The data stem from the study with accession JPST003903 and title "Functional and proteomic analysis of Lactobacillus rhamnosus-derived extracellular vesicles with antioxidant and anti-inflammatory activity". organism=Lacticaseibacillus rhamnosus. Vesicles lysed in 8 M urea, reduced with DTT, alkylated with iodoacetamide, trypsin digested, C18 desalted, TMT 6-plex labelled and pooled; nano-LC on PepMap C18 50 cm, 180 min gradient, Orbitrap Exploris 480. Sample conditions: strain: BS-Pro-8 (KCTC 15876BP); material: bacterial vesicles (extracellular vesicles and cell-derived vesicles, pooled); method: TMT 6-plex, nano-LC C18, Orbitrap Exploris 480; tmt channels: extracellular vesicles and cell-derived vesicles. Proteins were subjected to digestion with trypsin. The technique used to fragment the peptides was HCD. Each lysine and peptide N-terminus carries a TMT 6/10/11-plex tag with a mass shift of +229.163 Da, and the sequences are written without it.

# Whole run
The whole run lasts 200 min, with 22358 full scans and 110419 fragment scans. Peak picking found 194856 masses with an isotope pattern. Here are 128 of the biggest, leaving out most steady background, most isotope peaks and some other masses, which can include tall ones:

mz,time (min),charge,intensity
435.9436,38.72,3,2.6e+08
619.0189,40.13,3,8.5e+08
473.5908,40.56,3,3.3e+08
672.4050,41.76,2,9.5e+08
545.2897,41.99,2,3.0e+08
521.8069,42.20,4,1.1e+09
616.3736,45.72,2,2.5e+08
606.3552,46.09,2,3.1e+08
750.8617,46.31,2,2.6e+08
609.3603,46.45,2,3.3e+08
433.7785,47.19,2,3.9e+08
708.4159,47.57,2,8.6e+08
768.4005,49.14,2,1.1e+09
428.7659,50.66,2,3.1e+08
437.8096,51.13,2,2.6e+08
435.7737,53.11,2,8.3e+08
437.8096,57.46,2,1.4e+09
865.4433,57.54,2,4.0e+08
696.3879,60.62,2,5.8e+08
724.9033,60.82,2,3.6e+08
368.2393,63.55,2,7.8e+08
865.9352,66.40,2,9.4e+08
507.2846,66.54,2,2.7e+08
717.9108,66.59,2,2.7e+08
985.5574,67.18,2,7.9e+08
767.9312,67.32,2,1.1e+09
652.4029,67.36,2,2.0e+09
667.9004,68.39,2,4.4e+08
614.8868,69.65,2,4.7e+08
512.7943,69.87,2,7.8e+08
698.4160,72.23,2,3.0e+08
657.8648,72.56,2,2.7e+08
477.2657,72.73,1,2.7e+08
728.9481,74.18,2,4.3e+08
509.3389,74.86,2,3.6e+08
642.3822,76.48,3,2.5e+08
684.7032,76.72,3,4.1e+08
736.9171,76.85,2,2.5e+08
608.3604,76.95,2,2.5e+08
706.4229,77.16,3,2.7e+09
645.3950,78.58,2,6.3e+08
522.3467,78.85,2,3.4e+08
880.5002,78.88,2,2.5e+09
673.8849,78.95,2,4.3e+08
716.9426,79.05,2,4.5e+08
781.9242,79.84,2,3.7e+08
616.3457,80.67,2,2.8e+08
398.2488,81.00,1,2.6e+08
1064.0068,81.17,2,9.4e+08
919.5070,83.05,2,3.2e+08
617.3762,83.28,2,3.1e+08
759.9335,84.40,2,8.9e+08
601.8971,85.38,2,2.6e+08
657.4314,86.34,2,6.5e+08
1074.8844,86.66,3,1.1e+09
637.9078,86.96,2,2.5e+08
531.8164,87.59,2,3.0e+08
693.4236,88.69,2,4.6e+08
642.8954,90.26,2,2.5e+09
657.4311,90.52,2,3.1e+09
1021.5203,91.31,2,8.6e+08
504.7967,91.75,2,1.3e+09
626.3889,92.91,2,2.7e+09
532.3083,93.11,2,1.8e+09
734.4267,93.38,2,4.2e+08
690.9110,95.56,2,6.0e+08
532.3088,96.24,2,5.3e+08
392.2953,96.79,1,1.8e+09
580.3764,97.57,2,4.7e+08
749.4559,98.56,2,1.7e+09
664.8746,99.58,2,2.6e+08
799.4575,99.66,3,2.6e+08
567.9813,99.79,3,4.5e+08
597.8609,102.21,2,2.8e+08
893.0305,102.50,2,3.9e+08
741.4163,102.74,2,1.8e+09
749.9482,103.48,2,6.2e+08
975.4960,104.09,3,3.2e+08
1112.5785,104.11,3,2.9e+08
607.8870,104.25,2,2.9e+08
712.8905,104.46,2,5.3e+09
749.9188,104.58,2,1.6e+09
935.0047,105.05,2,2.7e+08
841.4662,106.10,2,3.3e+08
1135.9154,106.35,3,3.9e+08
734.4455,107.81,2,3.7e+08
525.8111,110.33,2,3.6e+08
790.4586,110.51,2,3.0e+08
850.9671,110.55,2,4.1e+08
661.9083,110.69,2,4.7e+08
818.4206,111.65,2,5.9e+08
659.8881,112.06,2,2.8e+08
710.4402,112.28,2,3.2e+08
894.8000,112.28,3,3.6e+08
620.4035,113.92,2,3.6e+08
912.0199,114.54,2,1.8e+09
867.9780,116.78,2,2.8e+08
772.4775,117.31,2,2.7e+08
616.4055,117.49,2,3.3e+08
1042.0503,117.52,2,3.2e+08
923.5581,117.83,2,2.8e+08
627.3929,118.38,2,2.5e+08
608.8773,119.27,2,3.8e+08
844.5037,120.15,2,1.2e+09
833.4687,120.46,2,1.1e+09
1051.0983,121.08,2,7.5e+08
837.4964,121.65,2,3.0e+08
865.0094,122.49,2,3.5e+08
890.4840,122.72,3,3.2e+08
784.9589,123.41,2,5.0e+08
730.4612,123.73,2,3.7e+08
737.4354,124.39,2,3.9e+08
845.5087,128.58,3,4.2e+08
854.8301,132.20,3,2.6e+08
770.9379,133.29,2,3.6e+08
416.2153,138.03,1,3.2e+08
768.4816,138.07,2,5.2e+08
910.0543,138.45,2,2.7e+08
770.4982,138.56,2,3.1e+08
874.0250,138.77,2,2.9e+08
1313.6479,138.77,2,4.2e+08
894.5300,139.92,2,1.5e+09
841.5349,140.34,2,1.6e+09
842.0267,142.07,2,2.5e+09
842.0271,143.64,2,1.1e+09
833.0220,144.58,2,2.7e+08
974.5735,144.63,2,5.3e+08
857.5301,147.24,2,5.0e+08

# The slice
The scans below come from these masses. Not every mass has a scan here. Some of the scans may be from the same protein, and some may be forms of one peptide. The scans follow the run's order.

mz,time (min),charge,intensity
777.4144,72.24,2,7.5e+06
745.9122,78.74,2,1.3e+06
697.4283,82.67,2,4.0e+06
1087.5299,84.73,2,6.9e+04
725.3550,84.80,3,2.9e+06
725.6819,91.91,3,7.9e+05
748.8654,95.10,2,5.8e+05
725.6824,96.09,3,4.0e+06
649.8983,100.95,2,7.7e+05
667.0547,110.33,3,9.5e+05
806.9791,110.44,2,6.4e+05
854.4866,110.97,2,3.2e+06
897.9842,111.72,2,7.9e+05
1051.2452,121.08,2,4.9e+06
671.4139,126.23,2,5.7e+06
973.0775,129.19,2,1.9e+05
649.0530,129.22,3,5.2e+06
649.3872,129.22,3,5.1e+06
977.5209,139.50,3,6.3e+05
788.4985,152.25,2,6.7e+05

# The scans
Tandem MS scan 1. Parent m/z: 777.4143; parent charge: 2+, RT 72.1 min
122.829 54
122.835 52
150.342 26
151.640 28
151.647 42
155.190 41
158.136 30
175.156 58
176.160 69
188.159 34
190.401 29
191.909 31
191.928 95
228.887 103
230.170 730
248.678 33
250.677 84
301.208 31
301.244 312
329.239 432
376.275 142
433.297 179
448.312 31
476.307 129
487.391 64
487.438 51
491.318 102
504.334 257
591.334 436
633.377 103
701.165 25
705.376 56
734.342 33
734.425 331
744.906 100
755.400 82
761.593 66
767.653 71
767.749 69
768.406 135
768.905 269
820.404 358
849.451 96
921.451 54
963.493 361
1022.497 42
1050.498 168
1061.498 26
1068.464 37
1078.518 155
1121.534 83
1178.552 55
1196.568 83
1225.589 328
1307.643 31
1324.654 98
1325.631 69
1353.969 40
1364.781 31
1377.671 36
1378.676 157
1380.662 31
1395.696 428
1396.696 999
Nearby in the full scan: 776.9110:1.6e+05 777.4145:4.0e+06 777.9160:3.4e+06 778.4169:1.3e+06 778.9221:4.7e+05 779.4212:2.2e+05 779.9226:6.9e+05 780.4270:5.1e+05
Explained peaks: 376.275 = y1 +K, 433.297 = y2 +G, 504.334 = y3 +A, 633.377 = y4 +E, 734.425 = y5 +T, 849.451 = y6 +D, 963.493 = y7 +N, 1078.518 = y8 +D, 1225.589 = y9 +F, 329.239 = b1 +V, 476.307 = b2 +F, 591.334 = b3 +D, 705.376 = b4 +N, 820.404 = b5 +D, 921.451 = b6 +T, 1050.498 = b7 +E, 1121.534 = b8 +A, 1178.552 = b9 +G, 1061.498 = y8-NH3, 301.244 = a1, 448.312 = a2, 1022.497 = a7, 768.406 = parent-H2O 2+, 768.905 = parent-NH3 2+, 230.170 = tag ion
Ranking:
1) VFDNDTEAGK (99%)
Protein: Glucosamine-6-phosphate deaminase (nagB, A0A0E3D2R2)

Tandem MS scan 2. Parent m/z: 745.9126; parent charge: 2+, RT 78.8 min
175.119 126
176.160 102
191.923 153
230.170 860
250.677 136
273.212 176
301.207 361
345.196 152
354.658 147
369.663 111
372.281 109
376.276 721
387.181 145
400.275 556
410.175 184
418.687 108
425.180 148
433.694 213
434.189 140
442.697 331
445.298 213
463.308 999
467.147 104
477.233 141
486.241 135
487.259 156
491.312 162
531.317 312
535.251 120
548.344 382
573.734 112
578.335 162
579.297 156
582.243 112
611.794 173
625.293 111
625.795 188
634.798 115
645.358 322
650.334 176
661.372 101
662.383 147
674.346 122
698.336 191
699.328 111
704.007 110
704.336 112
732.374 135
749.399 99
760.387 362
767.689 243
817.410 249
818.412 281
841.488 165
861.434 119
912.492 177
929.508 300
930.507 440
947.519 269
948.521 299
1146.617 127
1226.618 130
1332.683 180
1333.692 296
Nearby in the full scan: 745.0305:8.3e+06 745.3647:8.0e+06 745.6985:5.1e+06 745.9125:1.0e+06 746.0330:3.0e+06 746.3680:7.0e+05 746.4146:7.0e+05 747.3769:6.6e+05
Explained peaks: 175.119 = y1 +R, 841.488 = y8, 345.196 = b1 +D, 579.297 = b3 +AY, 650.334 = b4 +A, 230.170 = tag ion
Ranking:
1) DAYAPLATNAVR (90%)
Protein: NADH oxidase (HWN39_04855, A0A249DA61)

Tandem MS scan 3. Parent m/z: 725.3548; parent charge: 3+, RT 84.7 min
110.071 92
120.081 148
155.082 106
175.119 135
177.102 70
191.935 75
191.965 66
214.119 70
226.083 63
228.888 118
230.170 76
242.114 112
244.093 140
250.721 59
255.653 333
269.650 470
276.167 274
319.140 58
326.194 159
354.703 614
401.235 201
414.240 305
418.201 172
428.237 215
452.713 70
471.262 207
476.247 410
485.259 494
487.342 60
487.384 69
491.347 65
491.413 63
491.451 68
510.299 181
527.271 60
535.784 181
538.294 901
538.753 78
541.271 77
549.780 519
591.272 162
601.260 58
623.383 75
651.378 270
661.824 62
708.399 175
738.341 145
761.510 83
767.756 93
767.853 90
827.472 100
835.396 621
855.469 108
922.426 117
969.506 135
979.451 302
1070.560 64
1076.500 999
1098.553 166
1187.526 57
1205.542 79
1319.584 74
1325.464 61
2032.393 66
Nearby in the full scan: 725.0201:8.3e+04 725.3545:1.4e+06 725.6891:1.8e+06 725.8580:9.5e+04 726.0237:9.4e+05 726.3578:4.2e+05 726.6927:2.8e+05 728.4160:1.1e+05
Explained peaks: 175.119 = y1 +R, 276.167 = y2 +T, 476.247 = y4 +AE, 591.272 = y5 +D, 738.341 = y6 +F, 835.396 = y7 +P, 418.201 = y7 2+, 922.426 = y8 +S, 979.451 = y9 +G, 1076.500 = y10 +P, 538.753 = y10 2+, 1205.542 = y11 +E, 1319.584 = y12 +N, 401.235 = b2 +NG, 538.294 = b3 +H, 269.650 = b3 2+, 651.378 = b4 +I, 326.194 = b4 2+, 708.399 = b5 +G, 354.703 = b5 2+, 855.469 = b6 +F, 428.237 = b6 2+, 969.506 = b7 +N, 485.259 = b7 2+, 1098.553 = b8 +E, 549.780 = b8 2+, 452.713 = y8-H2O 2+, 1187.526 = y11-H2O, 541.271 = b8-NH3 2+, 661.824 = b11-NH3 2+, 510.299 = a3, 623.383 = a4, 827.472 = a6, 1070.560 = a8, 155.082 = internal PG, 226.083 = internal NE-H2O, 242.114 = internal PGS, 244.093 = internal NE, 319.140 = internal GFN, 601.260 = internal PGSPFD, 110.071 = H immonium, 120.081 = F immonium, 230.170 = tag ion
Ranking:
1) NGHIGFNEPGSPFDAETR (99%)
Protein: Glucosamine-6-phosphate deaminase (nagB, A0A0E3D2R2)

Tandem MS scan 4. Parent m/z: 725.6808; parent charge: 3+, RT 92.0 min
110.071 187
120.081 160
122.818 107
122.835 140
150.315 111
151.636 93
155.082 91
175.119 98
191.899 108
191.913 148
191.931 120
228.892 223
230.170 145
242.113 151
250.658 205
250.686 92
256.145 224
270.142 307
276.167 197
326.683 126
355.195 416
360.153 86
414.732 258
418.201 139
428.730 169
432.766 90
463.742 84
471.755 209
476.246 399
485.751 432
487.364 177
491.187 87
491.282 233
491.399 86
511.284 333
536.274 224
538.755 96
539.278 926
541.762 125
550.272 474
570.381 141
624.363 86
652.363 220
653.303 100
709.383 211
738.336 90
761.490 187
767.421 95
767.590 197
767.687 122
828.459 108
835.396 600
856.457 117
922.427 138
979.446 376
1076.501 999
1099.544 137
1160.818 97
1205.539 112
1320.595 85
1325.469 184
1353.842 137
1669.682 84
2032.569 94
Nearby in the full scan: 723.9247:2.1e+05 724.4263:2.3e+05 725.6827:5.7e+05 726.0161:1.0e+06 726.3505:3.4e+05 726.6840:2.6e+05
Compared with scan 3, this peptide measures about 0.98 Da heavier. The peaks in common include scan 3's y6, y7, y7 2+, y8, y9, y10, y10 2+ and y11. Shifted by that mass, divided by the ion's charge: that scan's b3 to 539.278, b3 2+ to 270.142, b4 to 652.363, b4 2+ to 326.683, b5 to 709.383.
Explained peaks: 175.119 = y1 +R, 276.167 = y2 +T, 476.246 = y4 +AE, 738.336 = y6 +FD, 835.396 = y7 +P, 418.201 = y7 2+, 922.427 = y8 +S, 979.446 = y9 +G, 1076.501 = y10 +P, 538.755 = y10 2+, 1205.539 = y11 +E, 539.278 = b3 +N[Deamidated]GH, 270.142 = b3 2+, 652.363 = b4 +I, 326.683 = b4 2+, 709.383 = b5 +G, 355.195 = b5 2+, 856.457 = b6 +F, 428.730 = b6 2+, 485.751 = b7 2+ +N, 1099.544 = b8 +E, 550.272 = b8 2+, 541.762 = b8-NH3 2+, 511.284 = a3, 624.363 = a4, 828.459 = a6, 155.082 = internal PG, 242.113 = internal PGS, 360.153 = internal PFD, 110.071 = H immonium, 120.081 = F immonium, 230.170 = tag ion
Ranking:
1) N[Deamidated]GHIGFNEPGSPFDAETR (95%)
Protein: Glucosamine-6-phosphate deaminase (nagB, A0A0E3D2R2)

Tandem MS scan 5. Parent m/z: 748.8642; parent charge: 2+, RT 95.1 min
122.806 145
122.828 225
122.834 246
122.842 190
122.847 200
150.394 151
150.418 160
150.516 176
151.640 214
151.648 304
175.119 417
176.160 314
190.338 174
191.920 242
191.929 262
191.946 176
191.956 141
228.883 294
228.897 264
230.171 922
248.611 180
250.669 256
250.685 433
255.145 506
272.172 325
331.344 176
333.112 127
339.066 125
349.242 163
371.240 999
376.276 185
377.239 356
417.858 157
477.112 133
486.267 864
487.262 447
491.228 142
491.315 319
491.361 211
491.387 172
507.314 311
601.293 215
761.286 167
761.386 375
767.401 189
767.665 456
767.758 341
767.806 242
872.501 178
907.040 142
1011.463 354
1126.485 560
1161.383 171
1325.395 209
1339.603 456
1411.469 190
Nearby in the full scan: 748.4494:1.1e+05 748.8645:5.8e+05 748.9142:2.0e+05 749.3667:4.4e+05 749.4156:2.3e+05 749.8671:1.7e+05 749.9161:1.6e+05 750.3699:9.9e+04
Explained peaks: 175.119 = y1 +R, 272.172 = y2 +P, 371.240 = y3 +V, 486.267 = y4 +D, 601.293 = y5 +N[Deamidated], 377.239 = b1 +F, 1011.463 = b6, 1126.485 = b7 +D, 255.145 = y2-NH3, 349.242 = a1, 230.171 = tag ion
Ranking:
1) FFENEN[Deamidated]DVPR (99%)
Protein: Glucosamine-6-phosphate deaminase (nagB, A0A0E3D2R2)

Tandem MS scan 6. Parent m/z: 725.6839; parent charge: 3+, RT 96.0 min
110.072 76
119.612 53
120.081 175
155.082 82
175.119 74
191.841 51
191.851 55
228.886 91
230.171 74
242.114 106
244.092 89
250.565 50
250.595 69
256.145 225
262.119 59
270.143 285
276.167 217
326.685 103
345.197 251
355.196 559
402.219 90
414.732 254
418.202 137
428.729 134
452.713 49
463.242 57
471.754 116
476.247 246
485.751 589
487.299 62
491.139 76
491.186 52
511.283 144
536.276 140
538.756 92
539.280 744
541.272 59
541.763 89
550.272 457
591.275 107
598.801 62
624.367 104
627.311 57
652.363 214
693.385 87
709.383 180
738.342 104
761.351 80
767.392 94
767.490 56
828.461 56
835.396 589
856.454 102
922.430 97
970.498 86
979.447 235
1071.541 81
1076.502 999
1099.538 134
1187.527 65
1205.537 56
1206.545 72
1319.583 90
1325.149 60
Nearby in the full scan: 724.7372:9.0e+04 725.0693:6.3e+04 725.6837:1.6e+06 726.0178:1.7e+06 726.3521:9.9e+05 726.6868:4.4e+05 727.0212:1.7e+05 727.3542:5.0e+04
Same precursor as scan 4, but 4 min later. Recurring here: that scan's y6, y7, y7 2+, y8, y9, y10, y10 2+ and y11.
Explained peaks: 175.119 = y1 +R, 276.167 = y2 +T, 476.247 = y4 +AE, 591.275 = y5 +D, 738.342 = y6 +F, 835.396 = y7 +P, 418.202 = y7 2+, 922.430 = y8 +S, 979.447 = y9 +G, 1076.502 = y10 +P, 538.756 = y10 2+, 1205.537 = y11 +E, 1319.583 = y12 +N, 345.197 = b1 +N[Deamidated], 402.219 = b2 +G, 539.280 = b3 +H, 270.143 = b3 2+, 652.363 = b4 +I, 326.685 = b4 2+, 709.383 = b5 +G, 355.196 = b5 2+, 856.454 = b6 +F, 428.729 = b6 2+, 970.498 = b7 +N, 485.751 = b7 2+, 1099.538 = b8 +E, 550.272 = b8 2+, 598.801 = b9 2+ +P, 627.311 = b10 2+ +G, 452.713 = y8-H2O 2+, 1187.527 = y11-H2O, 541.272 = b8-H2O 2+, 541.763 = b8-NH3 2+, 511.283 = a3, 624.367 = a4, 828.461 = a6, 1071.541 = a8, 155.082 = internal PG, 242.114 = internal PGS, 244.092 = internal NE, 262.119 = internal FN, 110.072 = H immonium, 120.081 = F immonium, 230.171 = tag ion, 1206.545 = y11 13C
Ranking:
1) N[Deamidated]GHIGFNEPGSPFDAETR (99%)
Protein: Glucosamine-6-phosphate deaminase (nagB, A0A0E3D2R2)

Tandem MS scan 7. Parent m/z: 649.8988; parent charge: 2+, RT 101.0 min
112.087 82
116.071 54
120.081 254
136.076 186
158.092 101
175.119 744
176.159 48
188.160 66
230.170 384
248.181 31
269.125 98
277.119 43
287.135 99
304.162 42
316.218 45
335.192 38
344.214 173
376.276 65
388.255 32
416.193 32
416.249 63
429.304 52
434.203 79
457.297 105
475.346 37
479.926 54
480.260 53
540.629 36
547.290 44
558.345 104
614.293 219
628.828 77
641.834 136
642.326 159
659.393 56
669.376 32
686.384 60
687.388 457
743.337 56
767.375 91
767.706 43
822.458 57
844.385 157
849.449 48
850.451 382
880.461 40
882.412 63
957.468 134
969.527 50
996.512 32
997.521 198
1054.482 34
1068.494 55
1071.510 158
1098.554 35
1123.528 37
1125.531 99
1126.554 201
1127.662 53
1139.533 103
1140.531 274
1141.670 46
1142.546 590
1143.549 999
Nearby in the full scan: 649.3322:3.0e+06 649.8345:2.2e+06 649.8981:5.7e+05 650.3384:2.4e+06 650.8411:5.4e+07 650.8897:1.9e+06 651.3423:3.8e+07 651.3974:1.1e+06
Explained peaks: 376.276 = y1 +K, 120.081 = F immonium, 136.076 = Y immonium, 230.170 = tag ion
Ranking:
1) AAFYAGLK (60%)
Protein: Enhanced serine sensitivity protein SseB (E6L36_06100, A0A7X2J5N9), if the peptide is right
Further peaks fit a co-eluting peptide: NLTEYFER, 2+, precursor 650.84. Ions: 175.119 = y1, 304.162 = y2, 457.297 = b2, 558.345 = b3, 614.293 = y4, 687.388 = b4, 743.337 = y5, 844.385 = y6, 850.451 = b5, 957.468 = y7, 997.521 = b6, 1126.554 = b7

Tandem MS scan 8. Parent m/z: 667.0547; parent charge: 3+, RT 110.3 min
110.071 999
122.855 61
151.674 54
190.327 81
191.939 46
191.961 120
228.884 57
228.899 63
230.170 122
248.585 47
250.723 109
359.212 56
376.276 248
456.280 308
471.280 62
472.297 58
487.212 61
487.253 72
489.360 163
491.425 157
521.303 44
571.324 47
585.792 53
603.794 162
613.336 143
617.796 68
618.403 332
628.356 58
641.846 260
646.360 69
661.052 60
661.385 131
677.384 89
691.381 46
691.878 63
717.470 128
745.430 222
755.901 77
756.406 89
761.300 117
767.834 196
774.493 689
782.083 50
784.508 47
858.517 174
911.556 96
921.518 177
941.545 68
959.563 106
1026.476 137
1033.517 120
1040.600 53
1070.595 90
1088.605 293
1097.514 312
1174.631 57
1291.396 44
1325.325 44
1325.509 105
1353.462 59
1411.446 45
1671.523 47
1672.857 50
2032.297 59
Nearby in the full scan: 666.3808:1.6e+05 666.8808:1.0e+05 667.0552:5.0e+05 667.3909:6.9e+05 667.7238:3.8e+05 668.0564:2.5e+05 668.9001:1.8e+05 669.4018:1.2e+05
Explained peaks: 376.276 = y1 +K, 489.360 = y2 +L, 618.403 = y3 +E, 717.470 = y4 +V, 774.493 = y5 +G, 911.556 = y6 +H, 456.280 = y6 2+, 1040.600 = y7 +E, 571.324 = y8 2+ +T, 359.212 = b1 +E, 472.297 = b2 +I, 646.360 = b4 +SS, 745.430 = b5 +V, 858.517 = b6 +L, 959.563 = b7 +T, 1088.605 = b8 +E, 613.336 = b9 2+ +H, 641.846 = b10 2+ +G, 691.381 = b11 2+ +V, 755.901 = b12 2+ +E, 628.356 = b4-H2O, 941.545 = b7-H2O, 1070.595 = b8-H2O, 661.052 = parent-H2O 3+, 661.385 = parent-NH3 3+, 110.071 = H immonium, 230.170 = tag ion, 691.878 = b11 2+ 13C, 756.406 = b12 2+ 13C
Ranking:
1) EISSVLTEHGVELK (99%)
Protein: NADH oxidase (HWN39_04855, A0A249DA61)

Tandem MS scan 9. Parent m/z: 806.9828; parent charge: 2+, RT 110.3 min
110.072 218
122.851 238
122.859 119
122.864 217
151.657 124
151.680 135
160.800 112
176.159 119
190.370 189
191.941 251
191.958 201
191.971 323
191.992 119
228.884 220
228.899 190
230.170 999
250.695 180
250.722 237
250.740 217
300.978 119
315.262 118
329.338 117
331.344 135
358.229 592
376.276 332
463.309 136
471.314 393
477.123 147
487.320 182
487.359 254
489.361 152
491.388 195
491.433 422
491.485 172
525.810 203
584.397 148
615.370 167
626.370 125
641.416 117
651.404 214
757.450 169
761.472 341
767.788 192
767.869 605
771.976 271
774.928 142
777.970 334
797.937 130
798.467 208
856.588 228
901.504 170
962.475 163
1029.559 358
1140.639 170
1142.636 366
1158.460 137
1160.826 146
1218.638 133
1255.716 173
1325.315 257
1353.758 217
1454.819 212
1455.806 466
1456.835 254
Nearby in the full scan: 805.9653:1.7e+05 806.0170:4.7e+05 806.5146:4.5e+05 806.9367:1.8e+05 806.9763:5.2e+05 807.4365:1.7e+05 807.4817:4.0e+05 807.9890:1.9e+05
Explained peaks: 376.276 = y1 +K, 463.309 = y2 +S, 626.370 = y3 +Y, 901.504 = y5 +QF, 1029.559 = y7 +GA, 1142.636 = y8 +L, 1255.716 = y9 +I, 358.229 = b1 +Q, 471.314 = b2 +I, 584.397 = b3 +L, 641.416 = b4 +G, 798.467 = parent-NH3 2+, 230.170 = tag ion
Ranking:
1) QILGAQFYSK (99%)
Protein: NADH oxidase (HWN39_04855, A0A249DA61)

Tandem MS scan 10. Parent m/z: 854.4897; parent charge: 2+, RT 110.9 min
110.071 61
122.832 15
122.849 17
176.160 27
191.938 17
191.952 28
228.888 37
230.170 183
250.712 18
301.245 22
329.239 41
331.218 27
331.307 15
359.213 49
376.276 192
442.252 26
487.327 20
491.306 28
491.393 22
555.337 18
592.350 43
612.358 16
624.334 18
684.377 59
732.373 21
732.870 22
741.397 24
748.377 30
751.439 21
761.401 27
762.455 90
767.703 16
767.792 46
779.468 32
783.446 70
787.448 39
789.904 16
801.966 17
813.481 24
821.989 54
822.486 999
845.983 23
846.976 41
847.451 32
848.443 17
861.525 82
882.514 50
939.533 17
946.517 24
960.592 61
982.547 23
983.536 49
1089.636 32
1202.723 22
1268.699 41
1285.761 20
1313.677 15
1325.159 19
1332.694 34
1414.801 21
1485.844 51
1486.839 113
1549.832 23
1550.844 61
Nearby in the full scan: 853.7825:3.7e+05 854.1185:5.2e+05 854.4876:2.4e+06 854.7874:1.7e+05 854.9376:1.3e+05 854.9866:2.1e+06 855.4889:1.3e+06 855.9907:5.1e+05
Explained peaks: 376.276 = y1 +K, 491.306 = y2 +D, 592.350 = y3 +T, 762.455 = y5 +GL, 861.525 = y6 +V, 960.592 = y7 +V, 1089.636 = y8 +E, 1202.723 = y9 +L, 359.213 = b1 +E, 748.377 = b4 +M[Oxidation]LE, 847.451 = b5 +V, 946.517 = b6 +V, 1332.694 = b10, 1285.761 = y10-CH4SO, 442.252 = b2-CH4SO, 555.337 = b3-CH4SO, 684.377 = b4-CH4SO, 783.446 = b5-CH4SO, 882.514 = b6-CH4SO, 939.533 = b7-CH4SO, 1268.699 = b10-CH4SO, 331.218 = a1, 822.486 = parent-CH4SO 2+, 230.170 = tag ion
Ranking:
1) EM[Oxidation]LEVVGLTDK (99%)
Protein: Amino acid ABC transporter ATP-binding protein (BWR10_14030, A0A0E3CML2)

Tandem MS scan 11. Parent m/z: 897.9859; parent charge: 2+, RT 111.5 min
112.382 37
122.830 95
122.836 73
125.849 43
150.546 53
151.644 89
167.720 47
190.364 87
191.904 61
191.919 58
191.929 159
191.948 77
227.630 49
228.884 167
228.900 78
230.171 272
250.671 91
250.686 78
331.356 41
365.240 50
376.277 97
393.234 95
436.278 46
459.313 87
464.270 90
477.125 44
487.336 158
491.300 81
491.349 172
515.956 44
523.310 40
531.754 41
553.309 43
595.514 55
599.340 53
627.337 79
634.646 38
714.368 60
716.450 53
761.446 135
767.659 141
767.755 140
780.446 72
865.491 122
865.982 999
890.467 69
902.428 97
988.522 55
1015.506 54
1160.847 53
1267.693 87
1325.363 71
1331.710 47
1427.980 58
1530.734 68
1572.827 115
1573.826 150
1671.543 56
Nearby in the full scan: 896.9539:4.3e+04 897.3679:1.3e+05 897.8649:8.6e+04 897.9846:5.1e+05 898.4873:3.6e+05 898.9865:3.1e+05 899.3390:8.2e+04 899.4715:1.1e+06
Explained peaks: 376.277 = y1 +K, 523.310 = y2 +M[Oxidation], 780.446 = y5 +GSI, 1331.710 = y10, 393.234 = b1 +Y, 464.270 = b2 +A, 627.337 = b3 +Y, 714.368 = b4 +S, 902.428 = b6 +MG, 1015.506 = b7 +I, 459.313 = y2-CH4SO, 716.450 = y5-CH4SO, 1267.693 = y10-CH4SO, 365.240 = a1, 436.278 = a2, 599.340 = a3, 865.982 = parent-CH4SO 2+, 230.171 = tag ion
Ranking:
1) YAYSMGIGSIM[Oxidation]K (99%)
Protein: Glucosamine-6-phosphate deaminase (nagB, A0A0E3D2R2)

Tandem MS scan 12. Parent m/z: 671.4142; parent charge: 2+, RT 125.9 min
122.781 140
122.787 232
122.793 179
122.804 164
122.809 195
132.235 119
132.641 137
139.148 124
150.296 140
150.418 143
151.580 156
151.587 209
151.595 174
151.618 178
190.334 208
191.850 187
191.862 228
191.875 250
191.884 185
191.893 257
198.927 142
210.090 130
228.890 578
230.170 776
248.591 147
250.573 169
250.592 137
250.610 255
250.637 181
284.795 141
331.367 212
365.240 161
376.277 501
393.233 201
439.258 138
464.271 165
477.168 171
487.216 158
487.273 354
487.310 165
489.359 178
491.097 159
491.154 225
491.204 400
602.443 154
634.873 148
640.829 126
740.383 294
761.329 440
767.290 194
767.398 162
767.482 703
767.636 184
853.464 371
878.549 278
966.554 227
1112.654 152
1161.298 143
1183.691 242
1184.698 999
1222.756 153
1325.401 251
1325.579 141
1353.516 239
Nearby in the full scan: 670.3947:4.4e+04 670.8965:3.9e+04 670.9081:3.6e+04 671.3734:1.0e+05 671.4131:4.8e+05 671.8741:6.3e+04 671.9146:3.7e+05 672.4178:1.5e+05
Explained peaks: 376.277 = y1 +K, 489.359 = y2 +I, 602.443 = y3 +L, 878.549 = y5 +FE, 393.233 = b1 +Y, 464.271 = b2 +A, 740.383 = b4 +FE, 853.464 = b5 +L, 966.554 = b6 +I, 365.240 = a1, 230.170 = tag ion
Ranking:
1) YAFELIK (98%)
Protein: Glucosamine-6-phosphate deaminase (nagB, A0A0E3D2R2)

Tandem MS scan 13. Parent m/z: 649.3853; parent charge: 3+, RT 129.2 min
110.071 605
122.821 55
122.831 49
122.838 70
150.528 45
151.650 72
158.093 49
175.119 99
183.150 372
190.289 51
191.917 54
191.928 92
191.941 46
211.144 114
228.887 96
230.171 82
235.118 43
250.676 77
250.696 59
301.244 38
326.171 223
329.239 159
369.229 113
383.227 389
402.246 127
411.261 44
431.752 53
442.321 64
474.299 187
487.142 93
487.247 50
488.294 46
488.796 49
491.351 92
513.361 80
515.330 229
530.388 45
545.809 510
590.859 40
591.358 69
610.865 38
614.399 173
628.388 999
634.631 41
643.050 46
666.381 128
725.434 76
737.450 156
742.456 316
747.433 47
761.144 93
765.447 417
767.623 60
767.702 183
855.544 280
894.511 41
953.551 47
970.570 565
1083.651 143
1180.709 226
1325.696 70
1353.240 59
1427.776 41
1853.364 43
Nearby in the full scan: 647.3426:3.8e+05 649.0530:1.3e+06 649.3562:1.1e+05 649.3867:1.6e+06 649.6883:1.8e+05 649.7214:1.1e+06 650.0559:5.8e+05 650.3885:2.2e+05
Explained peaks: 175.119 = y1 +R, 402.246 = y4 +GIG, 515.330 = y5 +L, 614.399 = y6 +V, 742.456 = y7 +Q, 855.544 = y8 +I, 970.570 = y9 +D, 1083.651 = y10 +I, 1180.709 = y11 +P, 590.859 = y11 2+, 329.239 = b1 +V, 442.321 = b2 +I, 513.361 = b3 +A, 628.388 = b4 +D, 765.447 = b5 +H, 383.227 = b5 2+, 431.752 = b6 2+ +P, 488.294 = b7 2+ +I, 545.809 = b8 2+ +D, 666.381 = b10 2+ +IQ, 158.093 = y1-NH3, 725.434 = y7-NH3, 953.551 = y9-NH3, 747.433 = b5-H2O, 301.244 = a1, 737.450 = a5, 643.050 = parent-H2O 3+, 183.150 = internal PI-CO, 211.144 = internal PI, 235.118 = internal HP, 326.171 = internal PID, 110.071 = H immonium, 230.171 = tag ion, 488.796 = b7 2+ 13C, 591.358 = y11 2+ 13C
Ranking:
1) VIADHPIDIQVLGIGR isolated at M+1 (99%)
Protein: Glucosamine-6-phosphate deaminase (nagB, A0A0E3D2R2)

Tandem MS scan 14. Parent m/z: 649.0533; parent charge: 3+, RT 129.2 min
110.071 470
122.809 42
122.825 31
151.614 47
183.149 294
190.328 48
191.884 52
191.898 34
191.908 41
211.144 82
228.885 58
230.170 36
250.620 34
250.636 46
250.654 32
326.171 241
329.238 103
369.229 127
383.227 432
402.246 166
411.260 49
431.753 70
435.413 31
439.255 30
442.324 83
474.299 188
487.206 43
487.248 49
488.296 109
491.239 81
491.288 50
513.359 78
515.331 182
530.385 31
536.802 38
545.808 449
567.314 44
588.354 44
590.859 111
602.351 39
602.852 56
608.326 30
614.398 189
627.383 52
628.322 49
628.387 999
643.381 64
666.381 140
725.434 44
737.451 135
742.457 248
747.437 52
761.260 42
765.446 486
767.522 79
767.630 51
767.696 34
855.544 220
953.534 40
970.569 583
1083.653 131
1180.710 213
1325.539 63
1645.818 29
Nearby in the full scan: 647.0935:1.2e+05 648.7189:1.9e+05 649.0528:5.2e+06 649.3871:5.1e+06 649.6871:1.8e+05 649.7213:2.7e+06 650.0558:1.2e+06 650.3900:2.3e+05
Explained peaks: 402.246 = y4, 515.331 = y5 +L, 614.398 = y6 +V, 742.457 = y7 +Q, 855.544 = y8 +I, 970.569 = y9 +D, 1083.653 = y10 +I, 1180.710 = y11 +P, 590.859 = y11 2+, 329.238 = b1 +V, 442.324 = b2 +I, 513.359 = b3 +A, 628.387 = b4 +D, 765.446 = b5 +H, 383.227 = b5 2+, 431.753 = b6 2+ +P, 488.296 = b7 2+ +I, 545.808 = b8 2+ +D, 602.351 = b9 2+ +I, 666.381 = b10 2+ +Q, 725.434 = y7-NH3, 953.534 = y9-NH3, 747.437 = b5-H2O, 536.802 = b8-H2O 2+, 737.451 = a5, 643.381 = parent-NH3 3+, 183.149 = internal PI-CO, 211.144 = internal PI, 326.171 = internal PID, 439.255 = internal PIDI, 567.314 = internal PIDIQ, 110.071 = H immonium, 230.170 = tag ion, 602.852 = b9 2+ 13C
Ranking:
1) VIADHPIDIQVLGIGR (99%)
Protein: Glucosamine-6-phosphate deaminase (nagB, A0A0E3D2R2)

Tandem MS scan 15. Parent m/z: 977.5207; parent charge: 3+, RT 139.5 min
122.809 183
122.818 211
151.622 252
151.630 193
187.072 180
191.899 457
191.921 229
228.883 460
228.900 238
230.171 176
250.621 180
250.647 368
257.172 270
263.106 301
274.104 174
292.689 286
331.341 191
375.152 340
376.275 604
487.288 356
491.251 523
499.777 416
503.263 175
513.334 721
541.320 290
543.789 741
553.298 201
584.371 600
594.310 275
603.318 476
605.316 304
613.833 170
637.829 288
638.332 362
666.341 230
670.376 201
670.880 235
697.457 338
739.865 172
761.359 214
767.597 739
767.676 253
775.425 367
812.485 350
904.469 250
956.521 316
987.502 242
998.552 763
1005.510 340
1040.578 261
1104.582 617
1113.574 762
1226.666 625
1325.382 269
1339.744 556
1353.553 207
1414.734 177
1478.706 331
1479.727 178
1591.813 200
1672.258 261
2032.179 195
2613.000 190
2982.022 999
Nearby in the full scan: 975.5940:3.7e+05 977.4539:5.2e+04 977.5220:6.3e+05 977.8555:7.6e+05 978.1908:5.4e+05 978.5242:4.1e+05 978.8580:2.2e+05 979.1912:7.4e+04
Explained peaks: 376.275 = y1 +K, 513.334 = y2 +H, 257.172 = y2 2+, 584.371 = y3 +A, 292.689 = y3 2+, 697.457 = y4 +I, 812.485 = y5 +D, 998.552 = y7 +GE, 499.777 = y7 2+, 1113.574 = y8 +D, 1226.666 = y9 +I, 613.833 = y9 2+, 1339.744 = y10 +L, 670.376 = y10 2+, 605.316 = b3 +M[Oxidation]IN[Deamidated], 775.425 = b5 +GL, 904.469 = b6 +E, 1005.510 = b7 +T, 1104.582 = b8 +V, 1478.706 = b12, 1591.813 = b13 +I, 541.320 = b3-CH4SO, 987.502 = b7-H2O, 1040.578 = b8-CH4SO, 1414.734 = b12-CH4SO, 187.072 = internal GE, 274.104 = internal SGE, 375.152 = internal TSGE, 230.171 = tag ion, 670.880 = y10 2+ 13C
Ranking:
1) M[Oxidation]IN[Deamidated]GLETVTSGEILIDGEDIAHK (98%)
Protein: Amino acid ABC transporter ATP-binding protein (BWR10_14030, A0A0E3CML2)

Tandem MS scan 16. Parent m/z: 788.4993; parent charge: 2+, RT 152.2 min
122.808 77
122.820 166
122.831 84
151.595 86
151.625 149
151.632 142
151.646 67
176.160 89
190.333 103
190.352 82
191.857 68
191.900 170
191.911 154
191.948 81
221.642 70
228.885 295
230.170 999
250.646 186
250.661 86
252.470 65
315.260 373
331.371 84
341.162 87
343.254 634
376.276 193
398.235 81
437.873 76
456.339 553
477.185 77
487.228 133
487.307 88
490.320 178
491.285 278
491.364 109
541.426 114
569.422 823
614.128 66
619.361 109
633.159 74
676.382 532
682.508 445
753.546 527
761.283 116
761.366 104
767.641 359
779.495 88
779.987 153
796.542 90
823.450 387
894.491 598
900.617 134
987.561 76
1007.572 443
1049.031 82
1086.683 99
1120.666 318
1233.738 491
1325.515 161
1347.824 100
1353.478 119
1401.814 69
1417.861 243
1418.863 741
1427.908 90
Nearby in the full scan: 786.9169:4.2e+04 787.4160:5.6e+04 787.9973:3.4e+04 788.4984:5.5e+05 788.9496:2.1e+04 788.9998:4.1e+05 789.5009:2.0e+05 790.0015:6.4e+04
Explained peaks: 376.276 = y1 +K, 490.320 = y2 +N, 619.361 = y3 +E, 676.382 = y4 +G, 823.450 = y5 +F, 894.491 = y6 +A, 1007.572 = y7 +L, 1120.666 = y8 +L, 1233.738 = y9 +L, 343.254 = b1 +I, 456.339 = b2 +L, 569.422 = b3 +L, 682.508 = b4 +L, 753.546 = b5 +A, 900.617 = b6 +F, 1086.683 = b8 +GE, 315.260 = a1, 541.426 = a3, 779.495 = parent-H2O 2+, 779.987 = parent-NH3 2+, 230.170 = tag ion
Ranking:
1) ILLLAFGENK (99%)
Protein: Glucosamine-6-phosphate deaminase (nagB, A0A0E3D2R2)

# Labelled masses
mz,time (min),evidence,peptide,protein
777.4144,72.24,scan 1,VFDNDTEAGK,nagB
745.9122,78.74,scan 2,DAYAPLATNAVR,NADH oxidase (A0A249DA61)
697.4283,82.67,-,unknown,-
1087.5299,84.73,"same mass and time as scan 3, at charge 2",NGHIGFNEPGSPFDAETR,nagB
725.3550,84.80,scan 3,NGHIGFNEPGSPFDAETR,nagB
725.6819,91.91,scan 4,N[Deamidated]GHIGFNEPGSPFDAETR,nagB
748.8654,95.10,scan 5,FFENEN[Deamidated]DVPR,nagB
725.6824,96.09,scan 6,N[Deamidated]GHIGFNEPGSPFDAETR,nagB
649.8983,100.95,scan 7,AAFYAGLK (uncertain),"Enhanced serine sensitivity protein SseB (A0A7X2J5N9), if the peptide is right"
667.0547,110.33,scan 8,EISSVLTEHGVELK,NADH oxidase (A0A249DA61)
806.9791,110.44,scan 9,QILGAQFYSK,NADH oxidase (A0A249DA61)
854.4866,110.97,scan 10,EM[Oxidation]LEVVGLTDK,Amino acid ABC transporter ATP-binding protein (A0A0E3CML2)
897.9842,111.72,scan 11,YAYSMGIGSIM[Oxidation]K,nagB
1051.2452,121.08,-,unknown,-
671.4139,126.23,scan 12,YAFELIK,nagB
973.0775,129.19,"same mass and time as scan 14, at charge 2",VIADHPIDIQVLGIGR,nagB
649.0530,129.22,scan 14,VIADHPIDIQVLGIGR,nagB
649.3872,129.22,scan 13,VIADHPIDIQVLGIGR isolated at M+1,nagB
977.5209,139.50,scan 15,M[Oxidation]IN[Deamidated]GLETVTSGEILIDGEDIAHK,Amino acid ABC transporter ATP-binding protein (A0A0E3CML2)
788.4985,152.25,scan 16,ILLLAFGENK,nagB

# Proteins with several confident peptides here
- Scans 1, 3, 4, 5, 6, 11, 12, 13, 14 and 16: 7 peptides of Glucosamine-6-phosphate deaminase (nagB, A0A0E3D2R2). These scans cover residues 5-21, 112-145, 160-181 and 185-194 of its 236 residues.
- Scans 2, 8 and 9: 3 peptides of NADH oxidase (HWN39_04855, A0A249DA61). These scans cover residues 198-211, 295-306 and 387-396 of its 453 residues.
- Scans 10 and 15: 2 peptides of Amino acid ABC transporter ATP-binding protein (BWR10_14030, A0A0E3CML2). These scans cover residues 50-72 and 123-133 of its 246 residues.